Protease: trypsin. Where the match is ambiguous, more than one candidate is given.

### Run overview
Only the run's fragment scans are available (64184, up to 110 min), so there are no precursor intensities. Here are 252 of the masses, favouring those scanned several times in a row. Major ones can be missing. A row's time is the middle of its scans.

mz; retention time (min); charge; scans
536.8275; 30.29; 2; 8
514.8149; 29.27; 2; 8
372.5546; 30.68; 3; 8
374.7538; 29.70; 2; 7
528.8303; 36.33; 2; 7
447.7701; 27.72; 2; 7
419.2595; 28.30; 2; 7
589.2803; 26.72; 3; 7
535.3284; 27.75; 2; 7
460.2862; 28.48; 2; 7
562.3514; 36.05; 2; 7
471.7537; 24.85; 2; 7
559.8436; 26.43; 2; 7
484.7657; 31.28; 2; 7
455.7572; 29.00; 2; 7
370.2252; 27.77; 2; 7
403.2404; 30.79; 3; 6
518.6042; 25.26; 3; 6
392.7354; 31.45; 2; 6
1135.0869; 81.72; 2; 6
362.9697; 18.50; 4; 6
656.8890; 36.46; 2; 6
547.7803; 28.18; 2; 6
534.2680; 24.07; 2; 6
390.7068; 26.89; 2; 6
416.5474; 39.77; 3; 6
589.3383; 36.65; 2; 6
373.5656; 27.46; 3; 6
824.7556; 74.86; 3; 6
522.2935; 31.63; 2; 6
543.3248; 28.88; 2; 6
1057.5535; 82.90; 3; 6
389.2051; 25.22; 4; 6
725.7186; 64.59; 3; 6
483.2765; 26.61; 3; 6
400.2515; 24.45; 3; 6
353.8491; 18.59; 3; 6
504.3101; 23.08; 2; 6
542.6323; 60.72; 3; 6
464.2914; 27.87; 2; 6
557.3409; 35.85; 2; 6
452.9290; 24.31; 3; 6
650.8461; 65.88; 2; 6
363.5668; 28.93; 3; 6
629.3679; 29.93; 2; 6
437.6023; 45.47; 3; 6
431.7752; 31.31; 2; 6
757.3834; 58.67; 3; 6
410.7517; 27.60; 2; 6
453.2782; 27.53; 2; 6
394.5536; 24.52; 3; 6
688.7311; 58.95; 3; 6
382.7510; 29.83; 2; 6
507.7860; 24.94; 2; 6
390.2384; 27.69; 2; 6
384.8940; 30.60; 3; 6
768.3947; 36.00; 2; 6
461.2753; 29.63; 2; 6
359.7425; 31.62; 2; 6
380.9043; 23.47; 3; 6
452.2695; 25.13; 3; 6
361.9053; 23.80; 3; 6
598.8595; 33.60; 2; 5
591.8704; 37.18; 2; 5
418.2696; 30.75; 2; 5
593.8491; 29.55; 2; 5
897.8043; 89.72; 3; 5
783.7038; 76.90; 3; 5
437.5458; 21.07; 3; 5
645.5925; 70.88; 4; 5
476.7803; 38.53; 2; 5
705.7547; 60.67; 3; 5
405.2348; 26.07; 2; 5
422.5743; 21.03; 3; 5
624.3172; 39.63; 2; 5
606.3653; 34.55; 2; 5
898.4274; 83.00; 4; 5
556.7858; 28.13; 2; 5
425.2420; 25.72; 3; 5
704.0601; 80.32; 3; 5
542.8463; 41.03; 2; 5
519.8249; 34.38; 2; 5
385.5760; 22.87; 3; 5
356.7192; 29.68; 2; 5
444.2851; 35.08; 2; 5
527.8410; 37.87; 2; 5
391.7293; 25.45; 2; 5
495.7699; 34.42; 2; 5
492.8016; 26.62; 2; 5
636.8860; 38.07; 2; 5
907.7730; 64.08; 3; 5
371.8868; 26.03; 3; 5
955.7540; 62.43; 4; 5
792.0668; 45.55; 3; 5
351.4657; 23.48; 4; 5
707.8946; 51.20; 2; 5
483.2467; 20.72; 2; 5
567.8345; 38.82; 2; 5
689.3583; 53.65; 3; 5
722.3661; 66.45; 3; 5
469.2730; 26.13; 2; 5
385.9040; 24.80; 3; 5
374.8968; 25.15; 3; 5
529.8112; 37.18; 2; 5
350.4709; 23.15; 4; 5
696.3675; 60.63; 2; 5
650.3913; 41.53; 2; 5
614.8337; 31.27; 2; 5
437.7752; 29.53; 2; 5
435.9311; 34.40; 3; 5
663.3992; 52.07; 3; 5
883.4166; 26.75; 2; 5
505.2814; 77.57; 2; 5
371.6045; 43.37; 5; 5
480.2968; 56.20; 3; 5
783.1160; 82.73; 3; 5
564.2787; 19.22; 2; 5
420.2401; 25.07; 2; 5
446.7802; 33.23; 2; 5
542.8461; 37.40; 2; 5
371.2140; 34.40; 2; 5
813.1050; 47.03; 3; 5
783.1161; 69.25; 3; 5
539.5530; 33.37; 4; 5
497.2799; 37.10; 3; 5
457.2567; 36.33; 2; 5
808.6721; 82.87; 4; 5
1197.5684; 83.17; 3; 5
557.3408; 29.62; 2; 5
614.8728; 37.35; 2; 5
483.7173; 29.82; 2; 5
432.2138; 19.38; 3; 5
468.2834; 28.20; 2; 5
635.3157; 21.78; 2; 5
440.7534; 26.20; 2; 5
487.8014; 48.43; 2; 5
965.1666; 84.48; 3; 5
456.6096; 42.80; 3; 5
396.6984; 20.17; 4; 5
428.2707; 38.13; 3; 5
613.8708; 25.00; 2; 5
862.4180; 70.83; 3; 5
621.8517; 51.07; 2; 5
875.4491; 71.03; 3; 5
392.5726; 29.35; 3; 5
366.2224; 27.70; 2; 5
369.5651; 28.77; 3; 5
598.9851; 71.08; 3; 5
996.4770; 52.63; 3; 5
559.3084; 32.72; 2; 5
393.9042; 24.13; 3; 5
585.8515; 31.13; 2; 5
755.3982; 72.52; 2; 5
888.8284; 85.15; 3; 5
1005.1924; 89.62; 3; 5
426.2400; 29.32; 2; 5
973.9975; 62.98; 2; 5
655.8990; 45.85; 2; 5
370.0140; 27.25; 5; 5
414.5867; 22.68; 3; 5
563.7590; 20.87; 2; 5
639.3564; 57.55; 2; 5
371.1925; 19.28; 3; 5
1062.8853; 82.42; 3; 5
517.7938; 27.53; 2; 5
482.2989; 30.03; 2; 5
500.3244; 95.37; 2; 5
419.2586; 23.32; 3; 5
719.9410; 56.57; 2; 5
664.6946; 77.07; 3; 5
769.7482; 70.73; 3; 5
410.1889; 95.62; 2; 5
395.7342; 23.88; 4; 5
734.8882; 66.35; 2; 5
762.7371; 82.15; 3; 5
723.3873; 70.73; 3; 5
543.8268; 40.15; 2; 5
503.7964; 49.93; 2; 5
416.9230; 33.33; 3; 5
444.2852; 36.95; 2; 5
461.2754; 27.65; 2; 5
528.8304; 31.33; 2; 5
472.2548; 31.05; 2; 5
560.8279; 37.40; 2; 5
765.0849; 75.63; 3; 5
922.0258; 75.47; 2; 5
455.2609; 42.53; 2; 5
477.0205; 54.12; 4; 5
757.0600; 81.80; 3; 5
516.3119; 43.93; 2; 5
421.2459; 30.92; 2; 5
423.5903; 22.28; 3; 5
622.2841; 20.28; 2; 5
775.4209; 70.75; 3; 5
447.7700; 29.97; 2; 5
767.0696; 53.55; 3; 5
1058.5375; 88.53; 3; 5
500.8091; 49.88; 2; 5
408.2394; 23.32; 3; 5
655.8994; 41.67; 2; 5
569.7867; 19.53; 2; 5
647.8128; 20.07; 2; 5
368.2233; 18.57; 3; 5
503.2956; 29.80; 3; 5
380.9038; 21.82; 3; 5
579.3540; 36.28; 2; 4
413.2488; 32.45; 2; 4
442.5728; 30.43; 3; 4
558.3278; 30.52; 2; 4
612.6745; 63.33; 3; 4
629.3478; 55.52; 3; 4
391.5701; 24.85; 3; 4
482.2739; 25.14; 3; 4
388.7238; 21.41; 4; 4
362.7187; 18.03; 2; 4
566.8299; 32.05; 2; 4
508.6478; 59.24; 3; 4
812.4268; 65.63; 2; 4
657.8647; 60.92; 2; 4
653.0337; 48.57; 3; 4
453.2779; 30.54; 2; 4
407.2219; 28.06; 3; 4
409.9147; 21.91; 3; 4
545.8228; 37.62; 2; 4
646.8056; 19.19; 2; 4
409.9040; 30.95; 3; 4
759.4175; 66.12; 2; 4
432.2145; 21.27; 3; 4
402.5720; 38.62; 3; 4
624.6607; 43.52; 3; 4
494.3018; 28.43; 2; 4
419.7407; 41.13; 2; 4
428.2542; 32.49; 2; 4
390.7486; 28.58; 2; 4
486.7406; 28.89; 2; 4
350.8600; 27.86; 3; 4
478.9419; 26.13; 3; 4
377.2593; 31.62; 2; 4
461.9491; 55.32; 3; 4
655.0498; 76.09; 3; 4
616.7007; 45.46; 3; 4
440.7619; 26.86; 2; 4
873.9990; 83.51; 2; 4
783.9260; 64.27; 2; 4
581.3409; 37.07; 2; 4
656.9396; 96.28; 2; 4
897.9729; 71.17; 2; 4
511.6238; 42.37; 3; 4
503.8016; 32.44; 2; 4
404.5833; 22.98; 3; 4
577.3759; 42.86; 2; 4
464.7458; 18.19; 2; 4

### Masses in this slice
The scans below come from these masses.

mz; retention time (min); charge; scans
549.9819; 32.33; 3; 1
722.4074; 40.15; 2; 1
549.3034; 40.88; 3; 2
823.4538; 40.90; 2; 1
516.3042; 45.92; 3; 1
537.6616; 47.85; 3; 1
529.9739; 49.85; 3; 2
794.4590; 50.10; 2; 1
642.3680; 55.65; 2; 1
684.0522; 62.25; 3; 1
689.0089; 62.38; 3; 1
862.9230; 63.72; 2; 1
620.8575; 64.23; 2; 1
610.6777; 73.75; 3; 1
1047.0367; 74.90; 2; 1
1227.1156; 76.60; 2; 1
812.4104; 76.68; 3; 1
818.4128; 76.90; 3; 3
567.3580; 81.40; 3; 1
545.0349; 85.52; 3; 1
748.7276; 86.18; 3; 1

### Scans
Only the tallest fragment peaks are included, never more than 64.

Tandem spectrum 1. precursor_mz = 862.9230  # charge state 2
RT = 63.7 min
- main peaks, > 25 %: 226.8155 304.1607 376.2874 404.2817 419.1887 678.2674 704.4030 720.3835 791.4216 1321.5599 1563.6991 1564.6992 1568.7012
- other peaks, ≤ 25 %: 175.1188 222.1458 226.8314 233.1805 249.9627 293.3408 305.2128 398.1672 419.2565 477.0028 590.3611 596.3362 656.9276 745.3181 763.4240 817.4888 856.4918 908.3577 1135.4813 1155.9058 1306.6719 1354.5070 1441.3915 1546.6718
Assignment: (+304.21)-VWNITEGSDDER
Est. probability: 0.99
Interpreted peaks: 175.12 is y1; 304.16 is y2; 305.21 is tag ion; 376.29 is a1; 404.28 is b1; 419.19 is y3; 590.36 is b2; 678.27 is y6; 704.40 is b3; 817.49 is b4; 908.36 is y8; 1135.48 is y10; 1321.56 is y11

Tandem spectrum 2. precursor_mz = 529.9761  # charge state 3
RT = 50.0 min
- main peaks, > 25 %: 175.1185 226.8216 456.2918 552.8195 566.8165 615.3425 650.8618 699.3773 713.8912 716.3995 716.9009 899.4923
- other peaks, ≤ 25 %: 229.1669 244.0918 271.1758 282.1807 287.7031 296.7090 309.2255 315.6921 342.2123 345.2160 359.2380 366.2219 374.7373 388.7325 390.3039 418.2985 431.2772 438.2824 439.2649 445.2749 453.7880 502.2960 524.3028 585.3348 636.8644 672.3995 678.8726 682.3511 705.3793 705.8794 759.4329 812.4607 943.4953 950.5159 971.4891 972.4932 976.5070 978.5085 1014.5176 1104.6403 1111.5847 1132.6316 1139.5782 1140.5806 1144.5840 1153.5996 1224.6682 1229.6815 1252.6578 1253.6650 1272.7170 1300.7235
Assignment: (+304.21)-IRDSINEPALR
Est. probability: 0.99
Interpreted peaks: 175.12 is y1; 244.09 is internal NE; 271.18 is y2-NH3; 282.18 is internal PAL; 287.70 is b2^2; 342.21 is y3-NH3; 345.22 is b3^2; 359.24 is y3; 388.73 is b4^2; 390.30 is a1; 418.30 is b1; 438.28 is y4-H2O; 439.26 is y4-NH3; 445.27 is b5^2; 456.29 is y4; 502.30 is b6^2; 524.30 is precursor-NH3^3; 566.82 is b7^2; 585.33 is y5; 615.34 is b8^2; 650.86 is b9^2; 672.40 is b3-NH3; 682.35 is y6-NH3; 699.38 is y6; 759.43 is b4-NH3; 812.46 is y7; 899.49 is y8; 1014.52 is y9; 1132.63 is b7; 1153.60 is y10-NH3; 1229.68 is b8; 1272.72 is a9; 1300.72 is b9

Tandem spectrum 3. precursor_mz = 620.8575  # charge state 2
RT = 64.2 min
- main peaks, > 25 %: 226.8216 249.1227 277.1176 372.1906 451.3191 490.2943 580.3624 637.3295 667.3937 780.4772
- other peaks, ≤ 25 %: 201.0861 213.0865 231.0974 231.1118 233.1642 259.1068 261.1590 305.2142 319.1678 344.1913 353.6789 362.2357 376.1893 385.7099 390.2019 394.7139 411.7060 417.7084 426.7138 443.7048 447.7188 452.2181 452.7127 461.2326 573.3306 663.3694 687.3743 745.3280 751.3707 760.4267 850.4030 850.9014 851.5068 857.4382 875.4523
Assignment: EFLALSEK(+304.21)
Est. probability: 0.99
Interpreted peaks: 233.16 is internal FL-CO; 249.12 is a2; 259.11 is b2-H2O; 261.16 is internal FL; 277.12 is b2; 305.21 is tag ion; 372.19 is b3-H2O; 390.20 is b3; 451.32 is y1; 580.36 is y2; 667.39 is y3; 780.48 is y4; 851.51 is y5

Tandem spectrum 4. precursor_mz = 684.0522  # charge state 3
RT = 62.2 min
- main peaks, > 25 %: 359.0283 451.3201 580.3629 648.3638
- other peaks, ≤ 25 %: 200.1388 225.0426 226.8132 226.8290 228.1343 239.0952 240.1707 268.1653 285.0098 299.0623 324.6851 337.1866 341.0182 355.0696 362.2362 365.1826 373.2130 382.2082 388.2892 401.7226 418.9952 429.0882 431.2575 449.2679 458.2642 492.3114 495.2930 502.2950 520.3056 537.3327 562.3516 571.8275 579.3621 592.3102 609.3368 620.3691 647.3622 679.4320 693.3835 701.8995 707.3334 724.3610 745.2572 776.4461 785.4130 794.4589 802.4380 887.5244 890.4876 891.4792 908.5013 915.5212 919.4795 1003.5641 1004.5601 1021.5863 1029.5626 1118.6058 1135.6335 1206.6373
Assignment: (+304.21)-GSAQPGLNLNDVEK(+304.21)
Est. probability: 0.99
Interpreted peaks: 200.14 is internal LN-CO; 228.13 is internal LN; 268.17 is internal PGL; 362.24 is b1; 382.21 is internal PGLN; 431.26 is b2-H2O; 449.27 is b2; 451.32 is y1; 492.31 is a3; 495.29 is internal PGLNL; 502.30 is b3-H2O; 520.31 is b3; 562.35 is y2-H2O; 580.36 is y2; 609.34 is internal PGLNLN; 620.37 is a4; 648.36 is b4; 679.43 is y3; 693.38 is y10-NH3^2; 701.90 is y10^2; 776.45 is y4-H2O; 785.41 is b6-NH3; 794.46 is y4; 802.44 is b6; 887.52 is a7; 890.49 is y5-H2O; 891.48 is y5-NH3; 908.50 is y5; 915.52 is b7; 1004.56 is y6-NH3; 1021.59 is y6; 1029.56 is b8; 1118.61 is y7-NH3; 1135.63 is y7

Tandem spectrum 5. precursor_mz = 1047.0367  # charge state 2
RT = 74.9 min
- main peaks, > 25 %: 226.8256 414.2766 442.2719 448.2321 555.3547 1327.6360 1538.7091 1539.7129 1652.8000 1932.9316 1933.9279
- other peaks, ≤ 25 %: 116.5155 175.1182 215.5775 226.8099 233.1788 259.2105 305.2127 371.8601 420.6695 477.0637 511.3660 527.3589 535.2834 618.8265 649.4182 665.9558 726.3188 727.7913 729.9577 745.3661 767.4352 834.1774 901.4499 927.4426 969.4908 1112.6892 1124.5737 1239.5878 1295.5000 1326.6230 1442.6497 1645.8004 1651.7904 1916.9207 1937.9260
Assignment: (+304.21)-HLPDSDVVSIYDAAMR
Est. probability: 0.99
Interpreted peaks: 175.12 is y1; 305.21 is tag ion; 414.28 is a1; 442.27 is b1; 448.23 is y4; 527.36 is a2; 555.35 is b2; 618.83 is b9-H2O^2; 726.32 is y6; 767.44 is b4; 969.49 is b6; 1124.57 is y10; 1239.59 is y11; 1326.62 is y12; 1538.71 is y14; 1651.79 is y15

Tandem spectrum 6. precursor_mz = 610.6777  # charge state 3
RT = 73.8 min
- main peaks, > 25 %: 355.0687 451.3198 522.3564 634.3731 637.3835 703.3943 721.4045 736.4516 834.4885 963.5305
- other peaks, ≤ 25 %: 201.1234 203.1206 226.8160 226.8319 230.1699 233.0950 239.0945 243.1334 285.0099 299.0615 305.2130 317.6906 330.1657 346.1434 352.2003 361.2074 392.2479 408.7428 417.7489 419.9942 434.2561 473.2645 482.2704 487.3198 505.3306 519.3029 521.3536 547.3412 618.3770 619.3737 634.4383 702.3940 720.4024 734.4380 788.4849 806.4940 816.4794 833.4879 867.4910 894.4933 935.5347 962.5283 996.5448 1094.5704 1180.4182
Assignment: (+304.21)-SLESLEMVDAK(+304.21)
Est. probability: 0.99
Interpreted peaks: 201.12 is internal SL; 243.13 is internal LE; 305.21 is tag ion; 330.17 is internal LES; 346.14 is internal MVD; 392.25 is b1; 451.32 is y1; 487.32 is b2-H2O; 505.33 is b2; 522.36 is y2; 619.37 is y3-H2O; 634.37 is b3; 637.38 is y3; 703.39 is b4-H2O; 721.40 is b4; 736.45 is y4; 806.49 is a5; 816.48 is b5-H2O; 834.49 is b5; 867.49 is y5; 935.53 is a6; 963.53 is b6; 1094.57 is b7

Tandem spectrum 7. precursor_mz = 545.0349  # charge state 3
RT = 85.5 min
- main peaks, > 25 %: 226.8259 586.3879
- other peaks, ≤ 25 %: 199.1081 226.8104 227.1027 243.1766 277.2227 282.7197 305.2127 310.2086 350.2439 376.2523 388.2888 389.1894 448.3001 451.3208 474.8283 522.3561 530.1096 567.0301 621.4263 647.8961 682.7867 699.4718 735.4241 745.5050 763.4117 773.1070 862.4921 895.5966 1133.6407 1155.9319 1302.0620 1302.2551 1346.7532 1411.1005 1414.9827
Assignment: (+304.21)-APLIITVVAK(+304.21)
Est. probability: 0.95
Interpreted peaks: 305.21 is tag ion; 376.25 is b1; 451.32 is y1; 522.36 is y2; 586.39 is b3; 621.43 is y3; 699.47 is b4; 895.60 is b6-H2O

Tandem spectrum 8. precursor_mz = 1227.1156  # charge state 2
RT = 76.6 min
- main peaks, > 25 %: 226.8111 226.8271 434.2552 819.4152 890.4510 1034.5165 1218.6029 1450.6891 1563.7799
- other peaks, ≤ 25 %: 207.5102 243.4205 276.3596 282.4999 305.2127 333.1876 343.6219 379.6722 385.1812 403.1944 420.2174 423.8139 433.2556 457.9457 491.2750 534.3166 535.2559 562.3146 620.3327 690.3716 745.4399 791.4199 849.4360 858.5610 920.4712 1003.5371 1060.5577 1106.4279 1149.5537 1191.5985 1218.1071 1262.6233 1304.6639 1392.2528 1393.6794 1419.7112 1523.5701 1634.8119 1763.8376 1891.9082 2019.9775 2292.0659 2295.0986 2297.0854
Assignment: (+304.21)-EGAQEALGMLDNAQTSISGTR
Est. probability: 0.99
Interpreted peaks: 305.21 is tag ion; 333.19 is y3; 403.19 is y4-NH3; 420.22 is y4; 434.26 is b1; 491.28 is b2; 534.32 is a3; 562.31 is b3; 620.33 is y6; 690.37 is b4; 791.42 is a5; 819.42 is b5; 849.44 is y8; 890.45 is b6; 920.47 is y9; 1003.54 is b7; 1034.52 is y10; 1060.56 is b8; 1149.55 is y11; 1191.60 is b9; 1218.11 is precursor-H2O^2; 1218.60 is precursor-NH3^2; 1262.62 is y12; 1304.66 is b10; 1393.68 is y13; 1419.71 is b11; 1450.69 is y14; 1563.78 is y15; 1634.81 is y16; 1763.84 is y17; 1891.91 is y18; 2019.98 is y20

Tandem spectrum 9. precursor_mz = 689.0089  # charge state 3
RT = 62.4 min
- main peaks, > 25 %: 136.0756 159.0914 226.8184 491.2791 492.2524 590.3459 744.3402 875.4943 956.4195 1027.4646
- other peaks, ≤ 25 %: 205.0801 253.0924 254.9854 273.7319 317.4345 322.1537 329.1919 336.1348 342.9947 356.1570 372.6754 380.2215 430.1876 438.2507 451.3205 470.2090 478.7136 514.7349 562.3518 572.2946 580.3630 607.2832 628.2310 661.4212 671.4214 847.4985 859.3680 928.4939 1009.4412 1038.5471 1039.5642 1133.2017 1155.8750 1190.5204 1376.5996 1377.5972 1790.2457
Assignment: (+304.21)-GEVVWYAPDHDYGPR
Est. probability: 0.99
Interpreted peaks: 136.08 is Y immonium; 159.09 is W immonium; 253.09 is internal DH; 329.19 is y3; 372.68 is y6^2; 430.19 is y7^2; 478.71 is y8^2; 491.28 is b2; 492.25 is y4; 562.35 is a3; 590.35 is b3; 607.28 is y5; 628.23 is internal PDHDY; 744.34 is y6; 847.50 is a5; 859.37 is y7; 875.49 is b5; 956.42 is y8; 1009.44 is y9-H2O; 1027.46 is y9; 1038.55 is b6; 1190.52 is y10; 1376.60 is y11; 1377.60 is y11 isotope

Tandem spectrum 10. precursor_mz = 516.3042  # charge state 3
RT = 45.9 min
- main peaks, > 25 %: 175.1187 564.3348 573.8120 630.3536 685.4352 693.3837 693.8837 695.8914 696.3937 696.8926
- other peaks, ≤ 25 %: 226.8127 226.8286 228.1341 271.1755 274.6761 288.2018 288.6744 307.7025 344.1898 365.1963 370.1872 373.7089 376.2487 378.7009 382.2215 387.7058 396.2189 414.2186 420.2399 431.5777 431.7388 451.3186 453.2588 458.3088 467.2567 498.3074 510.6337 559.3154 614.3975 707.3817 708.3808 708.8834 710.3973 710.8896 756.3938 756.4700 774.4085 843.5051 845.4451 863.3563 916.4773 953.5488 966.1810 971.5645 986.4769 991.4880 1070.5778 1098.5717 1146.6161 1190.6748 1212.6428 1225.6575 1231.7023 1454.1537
Assignment: (+304.21)-DRQSAAVGGLIR
Est. probability: 0.99
Interpreted peaks: 175.12 is y1; 228.13 is internal AVG; 271.18 is y2-NH3; 288.20 is y2; 288.67 is b2^2; 307.70 is y6^2; 344.19 is b3-NH3^2; 387.71 is b4-NH3^2; 396.22 is b4^2; 420.24 is b1; 431.74 is b5^2; 458.31 is y4; 467.26 is b6^2; 498.31 is y5-NH3; 559.32 is b2-NH3; 564.33 is y11^2; 573.81 is b9^2; 614.40 is y6; 630.35 is b10^2; 685.44 is y7; 756.47 is y8; 774.41 is b4-NH3; 843.51 is y9; 845.45 is b5-NH3; 916.48 is b6-NH3; 953.55 is y10-H2O; 971.56 is y10; 1146.62 is b9

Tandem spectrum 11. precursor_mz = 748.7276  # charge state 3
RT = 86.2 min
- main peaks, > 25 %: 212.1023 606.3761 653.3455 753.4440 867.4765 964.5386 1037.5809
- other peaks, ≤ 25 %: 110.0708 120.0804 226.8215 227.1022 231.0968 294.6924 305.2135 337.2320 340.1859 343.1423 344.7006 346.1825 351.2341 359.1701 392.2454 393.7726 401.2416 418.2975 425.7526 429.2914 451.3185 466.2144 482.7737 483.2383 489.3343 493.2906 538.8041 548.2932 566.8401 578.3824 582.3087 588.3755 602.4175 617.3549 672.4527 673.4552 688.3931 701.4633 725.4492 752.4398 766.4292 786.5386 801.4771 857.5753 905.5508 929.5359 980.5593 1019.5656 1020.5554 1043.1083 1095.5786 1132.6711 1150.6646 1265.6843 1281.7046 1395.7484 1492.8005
Assignment: (+304.21)-SPAGAIQFEAVDAPEIIPD
Est. probability: 0.90
Interpreted peaks: 120.08 is F immonium; 231.10 is y2; 305.21 is tag ion; 392.25 is b1; 617.35 is b4; 688.39 is b5; 801.48 is b6; 929.54 is b7

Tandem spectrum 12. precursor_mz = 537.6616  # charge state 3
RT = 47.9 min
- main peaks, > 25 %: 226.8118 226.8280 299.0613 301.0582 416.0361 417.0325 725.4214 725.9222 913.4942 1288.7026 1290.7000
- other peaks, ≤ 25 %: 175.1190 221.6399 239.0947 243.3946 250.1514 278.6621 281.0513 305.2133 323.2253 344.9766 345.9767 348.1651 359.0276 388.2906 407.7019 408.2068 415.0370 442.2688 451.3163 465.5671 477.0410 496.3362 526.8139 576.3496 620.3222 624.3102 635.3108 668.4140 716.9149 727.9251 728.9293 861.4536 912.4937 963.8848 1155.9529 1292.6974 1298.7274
Assignment: (+304.21)-EADK(+304.21)VLATR
Est. probability: 0.70
Interpreted peaks: 175.12 is y1; 221.64 is y4-H2O^2; 305.21 is tag ion; 496.34 is y6^2; 526.81 is b4^2; 576.35 is b5^2; 620.32 is b3; 668.41 is b7^2

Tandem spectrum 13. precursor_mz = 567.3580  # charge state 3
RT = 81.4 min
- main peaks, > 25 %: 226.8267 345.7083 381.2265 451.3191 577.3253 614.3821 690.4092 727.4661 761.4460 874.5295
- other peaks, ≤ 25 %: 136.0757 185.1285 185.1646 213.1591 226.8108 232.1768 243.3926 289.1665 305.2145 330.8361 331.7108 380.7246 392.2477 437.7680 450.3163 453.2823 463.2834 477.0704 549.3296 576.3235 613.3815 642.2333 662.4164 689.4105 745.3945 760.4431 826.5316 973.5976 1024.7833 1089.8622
Assignment: (+304.21)-SANIALVLYK(+304.21)
Est. probability: 0.99
Interpreted peaks: 136.08 is Y immonium; 185.13 is internal IA; 185.16 is internal LV-CO; 213.16 is internal LV; 305.21 is tag ion; 392.25 is b1; 451.32 is y1; 463.28 is b2; 549.33 is a3; 577.33 is b3; 614.38 is y2; 662.42 is a4; 690.41 is b4; 727.47 is y3; 761.45 is b5; 826.53 is y4; 874.53 is b6; 973.60 is b7

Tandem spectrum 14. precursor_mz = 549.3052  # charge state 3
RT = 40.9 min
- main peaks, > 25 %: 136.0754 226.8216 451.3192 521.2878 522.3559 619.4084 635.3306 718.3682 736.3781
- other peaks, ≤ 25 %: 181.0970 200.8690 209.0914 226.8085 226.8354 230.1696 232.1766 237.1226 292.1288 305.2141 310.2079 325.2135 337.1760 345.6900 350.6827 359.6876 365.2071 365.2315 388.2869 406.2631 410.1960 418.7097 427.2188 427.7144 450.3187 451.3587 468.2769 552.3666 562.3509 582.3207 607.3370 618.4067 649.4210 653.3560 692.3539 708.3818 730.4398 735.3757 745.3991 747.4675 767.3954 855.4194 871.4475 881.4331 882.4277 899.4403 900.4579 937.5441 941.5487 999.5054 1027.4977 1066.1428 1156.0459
Assignment: (+304.21)-SENTYQPAK(+304.21)
Est. probability: 0.55
Competing matches: (+304.21)-TDNTYQPAK(+304.21) [0.35]
Another sequence also explains some of the peaks.
Interpreted peaks, taking the likeliest candidate: 136.08 is Y immonium; 292.13 is internal YQ; 305.21 is tag ion; 310.21 is y3^2; 451.32 is y1; 521.29 is b2; 522.36 is y2; 607.34 is a3; 619.41 is y3; 635.33 is b3; 708.38 is a4; 718.37 is b4-H2O; 730.44 is y4-NH3; 736.38 is b4; 747.47 is y4; 871.45 is a5; 881.43 is b5-H2O; 899.44 is b5; 999.51 is a6; 1027.50 is b6

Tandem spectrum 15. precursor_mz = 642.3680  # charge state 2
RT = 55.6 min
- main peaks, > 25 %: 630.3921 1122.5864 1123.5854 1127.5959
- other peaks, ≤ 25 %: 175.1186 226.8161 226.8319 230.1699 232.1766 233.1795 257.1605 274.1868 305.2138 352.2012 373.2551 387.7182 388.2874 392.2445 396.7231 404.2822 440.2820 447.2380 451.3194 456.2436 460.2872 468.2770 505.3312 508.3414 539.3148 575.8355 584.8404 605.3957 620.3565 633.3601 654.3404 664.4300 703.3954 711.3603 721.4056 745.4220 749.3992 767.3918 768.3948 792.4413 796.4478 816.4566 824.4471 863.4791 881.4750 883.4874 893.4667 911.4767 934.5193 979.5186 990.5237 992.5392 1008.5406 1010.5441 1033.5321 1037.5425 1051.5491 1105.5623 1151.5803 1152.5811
Assignment: (+304.21)-YADGISVVR
Est. probability: 0.99
Interpreted peaks: 175.12 is y1; 257.16 is y2-NH3; 274.19 is y2; 305.21 is tag ion; 373.26 is y3; 440.28 is a1; 460.29 is y4; 468.28 is b1; 539.31 is b2; 630.39 is y6; 633.36 is precursor-H2O^2; 654.34 is b3; 711.36 is b4; 745.42 is y7; 796.45 is a5; 816.46 is y8; 824.45 is b5; 883.49 is a6; 893.47 is b6-H2O; 911.48 is b6; 992.54 is b7-H2O; 1010.54 is b7

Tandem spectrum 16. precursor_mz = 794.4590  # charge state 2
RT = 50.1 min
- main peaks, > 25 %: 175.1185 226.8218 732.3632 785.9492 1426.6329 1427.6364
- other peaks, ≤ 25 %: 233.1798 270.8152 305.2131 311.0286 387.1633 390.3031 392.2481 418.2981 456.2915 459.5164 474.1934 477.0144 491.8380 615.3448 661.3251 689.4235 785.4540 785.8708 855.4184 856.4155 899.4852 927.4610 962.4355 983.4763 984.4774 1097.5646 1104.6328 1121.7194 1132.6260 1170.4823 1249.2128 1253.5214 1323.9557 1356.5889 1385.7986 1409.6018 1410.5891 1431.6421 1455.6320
Same neutral mass as scan 2, in a different charge state and at about the same time. Recurring here: that scan's b1, b7, b8^2, y1, y4 and y8.
Assignment: (+304.21)-IRDSINEPALR
Est. probability: 0.95
Interpreted peaks: 175.12 is y1; 305.21 is tag ion; 390.30 is a1; 418.30 is b1; 456.29 is y4; 615.34 is b8^2; 689.42 is b3; 785.45 is precursor-H2O^2; 785.95 is precursor-NH3^2; 899.49 is y8; 1104.63 is a7; 1132.63 is b7

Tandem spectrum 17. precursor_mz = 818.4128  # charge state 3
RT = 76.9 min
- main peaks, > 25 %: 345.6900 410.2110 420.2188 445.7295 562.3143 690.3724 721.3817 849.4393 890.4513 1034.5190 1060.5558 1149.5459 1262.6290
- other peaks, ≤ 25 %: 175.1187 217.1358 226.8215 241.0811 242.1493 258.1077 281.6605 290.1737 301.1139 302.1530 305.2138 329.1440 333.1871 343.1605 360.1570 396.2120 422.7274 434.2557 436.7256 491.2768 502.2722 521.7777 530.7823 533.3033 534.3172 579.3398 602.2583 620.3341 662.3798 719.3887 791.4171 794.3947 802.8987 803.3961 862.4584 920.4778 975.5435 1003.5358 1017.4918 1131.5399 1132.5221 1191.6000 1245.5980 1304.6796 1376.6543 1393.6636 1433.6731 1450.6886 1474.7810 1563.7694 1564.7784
Same neutral mass as scan 8, in a different charge state and at about the same time. The peaks in common include scan 8's y8, y9, y10, y11, y12, y13, y14 and y15.
Assignment: (+304.21)-EGAQEALGMLDNAQTSISGTR
Est. probability: 0.99
Interpreted peaks: 175.12 is y1; 242.15 is internal ALG; 258.11 is internal QE; 301.11 is internal DNA; 302.15 is internal LGM; 305.21 is tag ion; 329.14 is internal AQE; 333.19 is y3; 343.16 is internal LDN; 360.16 is internal MLD; 420.22 is y4; 434.26 is b1; 491.28 is b2; 533.30 is y5; 534.32 is a3; 562.31 is b3; 620.33 is y6; 662.38 is a4; 690.37 is b4; 721.38 is y7; 849.44 is y8; 862.46 is a6; 890.45 is b6; 920.48 is y9; 975.54 is a7; 1003.54 is b7; 1017.49 is y10-NH3; 1034.52 is y10; 1060.56 is b8; 1131.54 is y11-H2O; 1132.52 is y11-NH3; 1149.55 is y11; 1191.60 is b9; 1245.60 is y12-NH3; 1262.63 is y12; 1304.68 is b10; 1376.65 is y13-NH3; 1393.66 is y13; 1433.67 is y14-NH3; 1450.69 is y14; 1563.77 is y15; 1564.78 is y15 isotope

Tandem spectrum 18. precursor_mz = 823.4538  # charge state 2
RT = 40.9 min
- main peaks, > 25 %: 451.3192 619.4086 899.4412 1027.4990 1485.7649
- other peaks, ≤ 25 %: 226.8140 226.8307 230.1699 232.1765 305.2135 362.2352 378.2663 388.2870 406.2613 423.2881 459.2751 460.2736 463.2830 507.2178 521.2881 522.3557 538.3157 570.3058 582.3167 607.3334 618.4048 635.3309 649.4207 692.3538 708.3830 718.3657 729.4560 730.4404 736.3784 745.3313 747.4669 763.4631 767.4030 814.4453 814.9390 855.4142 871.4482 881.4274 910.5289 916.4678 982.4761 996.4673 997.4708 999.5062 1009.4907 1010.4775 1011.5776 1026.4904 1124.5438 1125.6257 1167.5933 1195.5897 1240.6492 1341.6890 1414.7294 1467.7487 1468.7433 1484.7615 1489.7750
Assignment: (+304.21)-TDNTYQPAK(+304.21)
Est. probability: 0.99
Interpreted peaks: 305.21 is tag ion; 378.27 is a1; 406.26 is b1; 451.32 is y1; 507.22 is internal NTYQ; 521.29 is b2; 522.36 is y2; 607.33 is a3; 619.41 is y3; 635.33 is b3; 708.38 is a4; 718.37 is b4-H2O; 729.46 is y4-H2O; 730.44 is y4-NH3; 736.38 is b4; 747.47 is y4; 814.45 is precursor-H2O^2; 814.94 is precursor-NH3^2; 871.45 is a5; 881.43 is b5-H2O; 899.44 is b5; 910.53 is y5; 999.51 is a6; 1009.49 is b6-H2O; 1010.48 is b6-NH3; 1011.58 is y6; 1027.50 is b6; 1124.54 is b7; 1125.63 is y7; 1167.59 is a8; 1195.59 is b8; 1240.65 is y8
Looks chimeric with: (+304.21)-YNANDNPTK(+304.21), 2+, precursor 822.94. Ions: 582.32 is b2; 649.42 is y3; 763.46 is y4; 767.40 is b4; 996.47 is b6

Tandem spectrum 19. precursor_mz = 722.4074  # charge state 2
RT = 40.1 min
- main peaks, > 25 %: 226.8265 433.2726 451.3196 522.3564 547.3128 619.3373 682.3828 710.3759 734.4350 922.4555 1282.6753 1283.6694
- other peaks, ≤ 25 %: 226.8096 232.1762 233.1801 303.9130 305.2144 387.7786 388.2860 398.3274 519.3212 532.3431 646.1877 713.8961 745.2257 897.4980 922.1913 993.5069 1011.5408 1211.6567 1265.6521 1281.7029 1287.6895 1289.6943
Assignment: (+304.21)-QNYPDAK(+304.21)
Est. probability: 0.98
Interpreted peaks: 305.21 is tag ion; 433.27 is b1; 451.32 is y1; 519.32 is a2; 522.36 is y2; 547.31 is b2; 682.38 is a3; 710.38 is b3; 713.90 is precursor-NH3^2; 734.44 is y4; 897.50 is y5; 922.46 is b5; 1011.54 is y6

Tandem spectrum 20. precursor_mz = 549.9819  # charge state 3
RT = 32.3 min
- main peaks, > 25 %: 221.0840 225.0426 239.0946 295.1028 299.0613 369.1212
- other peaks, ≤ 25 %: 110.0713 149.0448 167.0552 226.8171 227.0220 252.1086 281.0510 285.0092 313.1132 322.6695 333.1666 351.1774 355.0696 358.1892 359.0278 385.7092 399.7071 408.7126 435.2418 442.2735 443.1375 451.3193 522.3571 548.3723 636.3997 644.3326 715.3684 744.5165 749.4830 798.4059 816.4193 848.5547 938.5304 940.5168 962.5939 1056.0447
Assignment: (+304.21)-HSDATVGQPK(+304.21)
Est. probability: 0.85
Interpreted peaks: 110.07 is H immonium; 322.67 is b3^2; 358.19 is b4^2; 399.71 is b5-H2O^2; 408.71 is b5^2; 442.27 is b1; 451.32 is y1; 548.37 is y2; 644.33 is b3; 715.37 is b4; 798.41 is b5-H2O; 816.42 is b5

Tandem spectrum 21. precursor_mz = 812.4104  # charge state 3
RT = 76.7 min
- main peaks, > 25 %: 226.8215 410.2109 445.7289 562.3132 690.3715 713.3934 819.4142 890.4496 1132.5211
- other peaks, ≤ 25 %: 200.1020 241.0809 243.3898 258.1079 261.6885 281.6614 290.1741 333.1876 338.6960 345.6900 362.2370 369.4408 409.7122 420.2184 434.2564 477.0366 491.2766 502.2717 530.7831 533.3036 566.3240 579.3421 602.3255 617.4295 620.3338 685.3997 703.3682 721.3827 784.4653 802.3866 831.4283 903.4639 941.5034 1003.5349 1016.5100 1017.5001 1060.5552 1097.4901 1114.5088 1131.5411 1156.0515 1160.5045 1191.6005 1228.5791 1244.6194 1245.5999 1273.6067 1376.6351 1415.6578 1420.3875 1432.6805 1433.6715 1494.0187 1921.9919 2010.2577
Against scan 17, the neutral mass is about 18.01 Da lighter. Recurring here: scan 17's b7, b8, b9, y3, y4, y5, y6 and y7. Moved by the same mass: that scan's y11 to 1131.54, y12 to 1244.62, y14 to 1432.68.
Assignment: (+304.21)-EGAQEALGMLD(-18.01)NAQTSISGTR
Est. probability: 0.50
Competing matches: (+304.21)-EGAQEALGMLDNAQT(-18.01)SISGTR [0.25]; (+304.21)-EGAQEALGMLDNAQTS(-18.01)ISGTR [0.05]
The peaks do not settle the modification site.
Interpreted peaks, taking the likeliest candidate: 200.10 is internal AQ; 258.11 is internal QE; 333.19 is y3; 420.22 is y4; 434.26 is b1; 491.28 is b2; 533.30 is y5; 562.31 is b3; 602.33 is y6-H2O; 620.33 is y6; 690.37 is b4; 703.37 is y7-H2O; 721.38 is y7; 802.39 is b5-NH3; 819.41 is b5; 831.43 is y8-H2O; 890.45 is b6; 1003.53 is b7; 1016.51 is y10-H2O; 1017.50 is y10-NH3; 1060.56 is b8; 1114.51 is y11-NH3; 1131.54 is y11; 1191.60 is b9; 1244.62 is y12; 1415.66 is y14-NH3; 1432.68 is y14

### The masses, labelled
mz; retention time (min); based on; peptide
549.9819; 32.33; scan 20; (+304.21)-HSDATVGQPK(+304.21)
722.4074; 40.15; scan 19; (+304.21)-QNYPDAK(+304.21)
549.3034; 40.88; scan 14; (+304.21)-SENTYQPAK(+304.21) (uncertain)
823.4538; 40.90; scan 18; (+304.21)-TDNTYQPAK(+304.21)
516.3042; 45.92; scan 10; (+304.21)-DRQSAAVGGLIR
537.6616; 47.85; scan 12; (+304.21)-EADK(+304.21)VLATR (uncertain)
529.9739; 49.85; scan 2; (+304.21)-IRDSINEPALR
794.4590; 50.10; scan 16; (+304.21)-IRDSINEPALR
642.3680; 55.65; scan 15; (+304.21)-YADGISVVR
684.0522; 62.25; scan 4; (+304.21)-GSAQPGLNLNDVEK(+304.21)
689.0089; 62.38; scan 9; (+304.21)-GEVVWYAPDHDYGPR
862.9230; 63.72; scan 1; (+304.21)-VWNITEGSDDER
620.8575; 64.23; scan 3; EFLALSEK(+304.21)
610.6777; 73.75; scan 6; (+304.21)-SLESLEMVDAK(+304.21)
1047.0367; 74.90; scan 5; (+304.21)-HLPDSDVVSIYDAAMR
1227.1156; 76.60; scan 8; (+304.21)-EGAQEALGMLDNAQTSISGTR
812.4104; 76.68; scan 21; (+304.21)-EGAQEALGMLD(-18.01)NAQTSISGTR (site uncertain)
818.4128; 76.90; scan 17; (+304.21)-EGAQEALGMLDNAQTSISGTR
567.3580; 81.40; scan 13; (+304.21)-SANIALVLYK(+304.21)
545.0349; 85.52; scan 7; (+304.21)-APLIITVVAK(+304.21)
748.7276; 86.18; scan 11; (+304.21)-SPAGAIQFEAVDAPEIIPD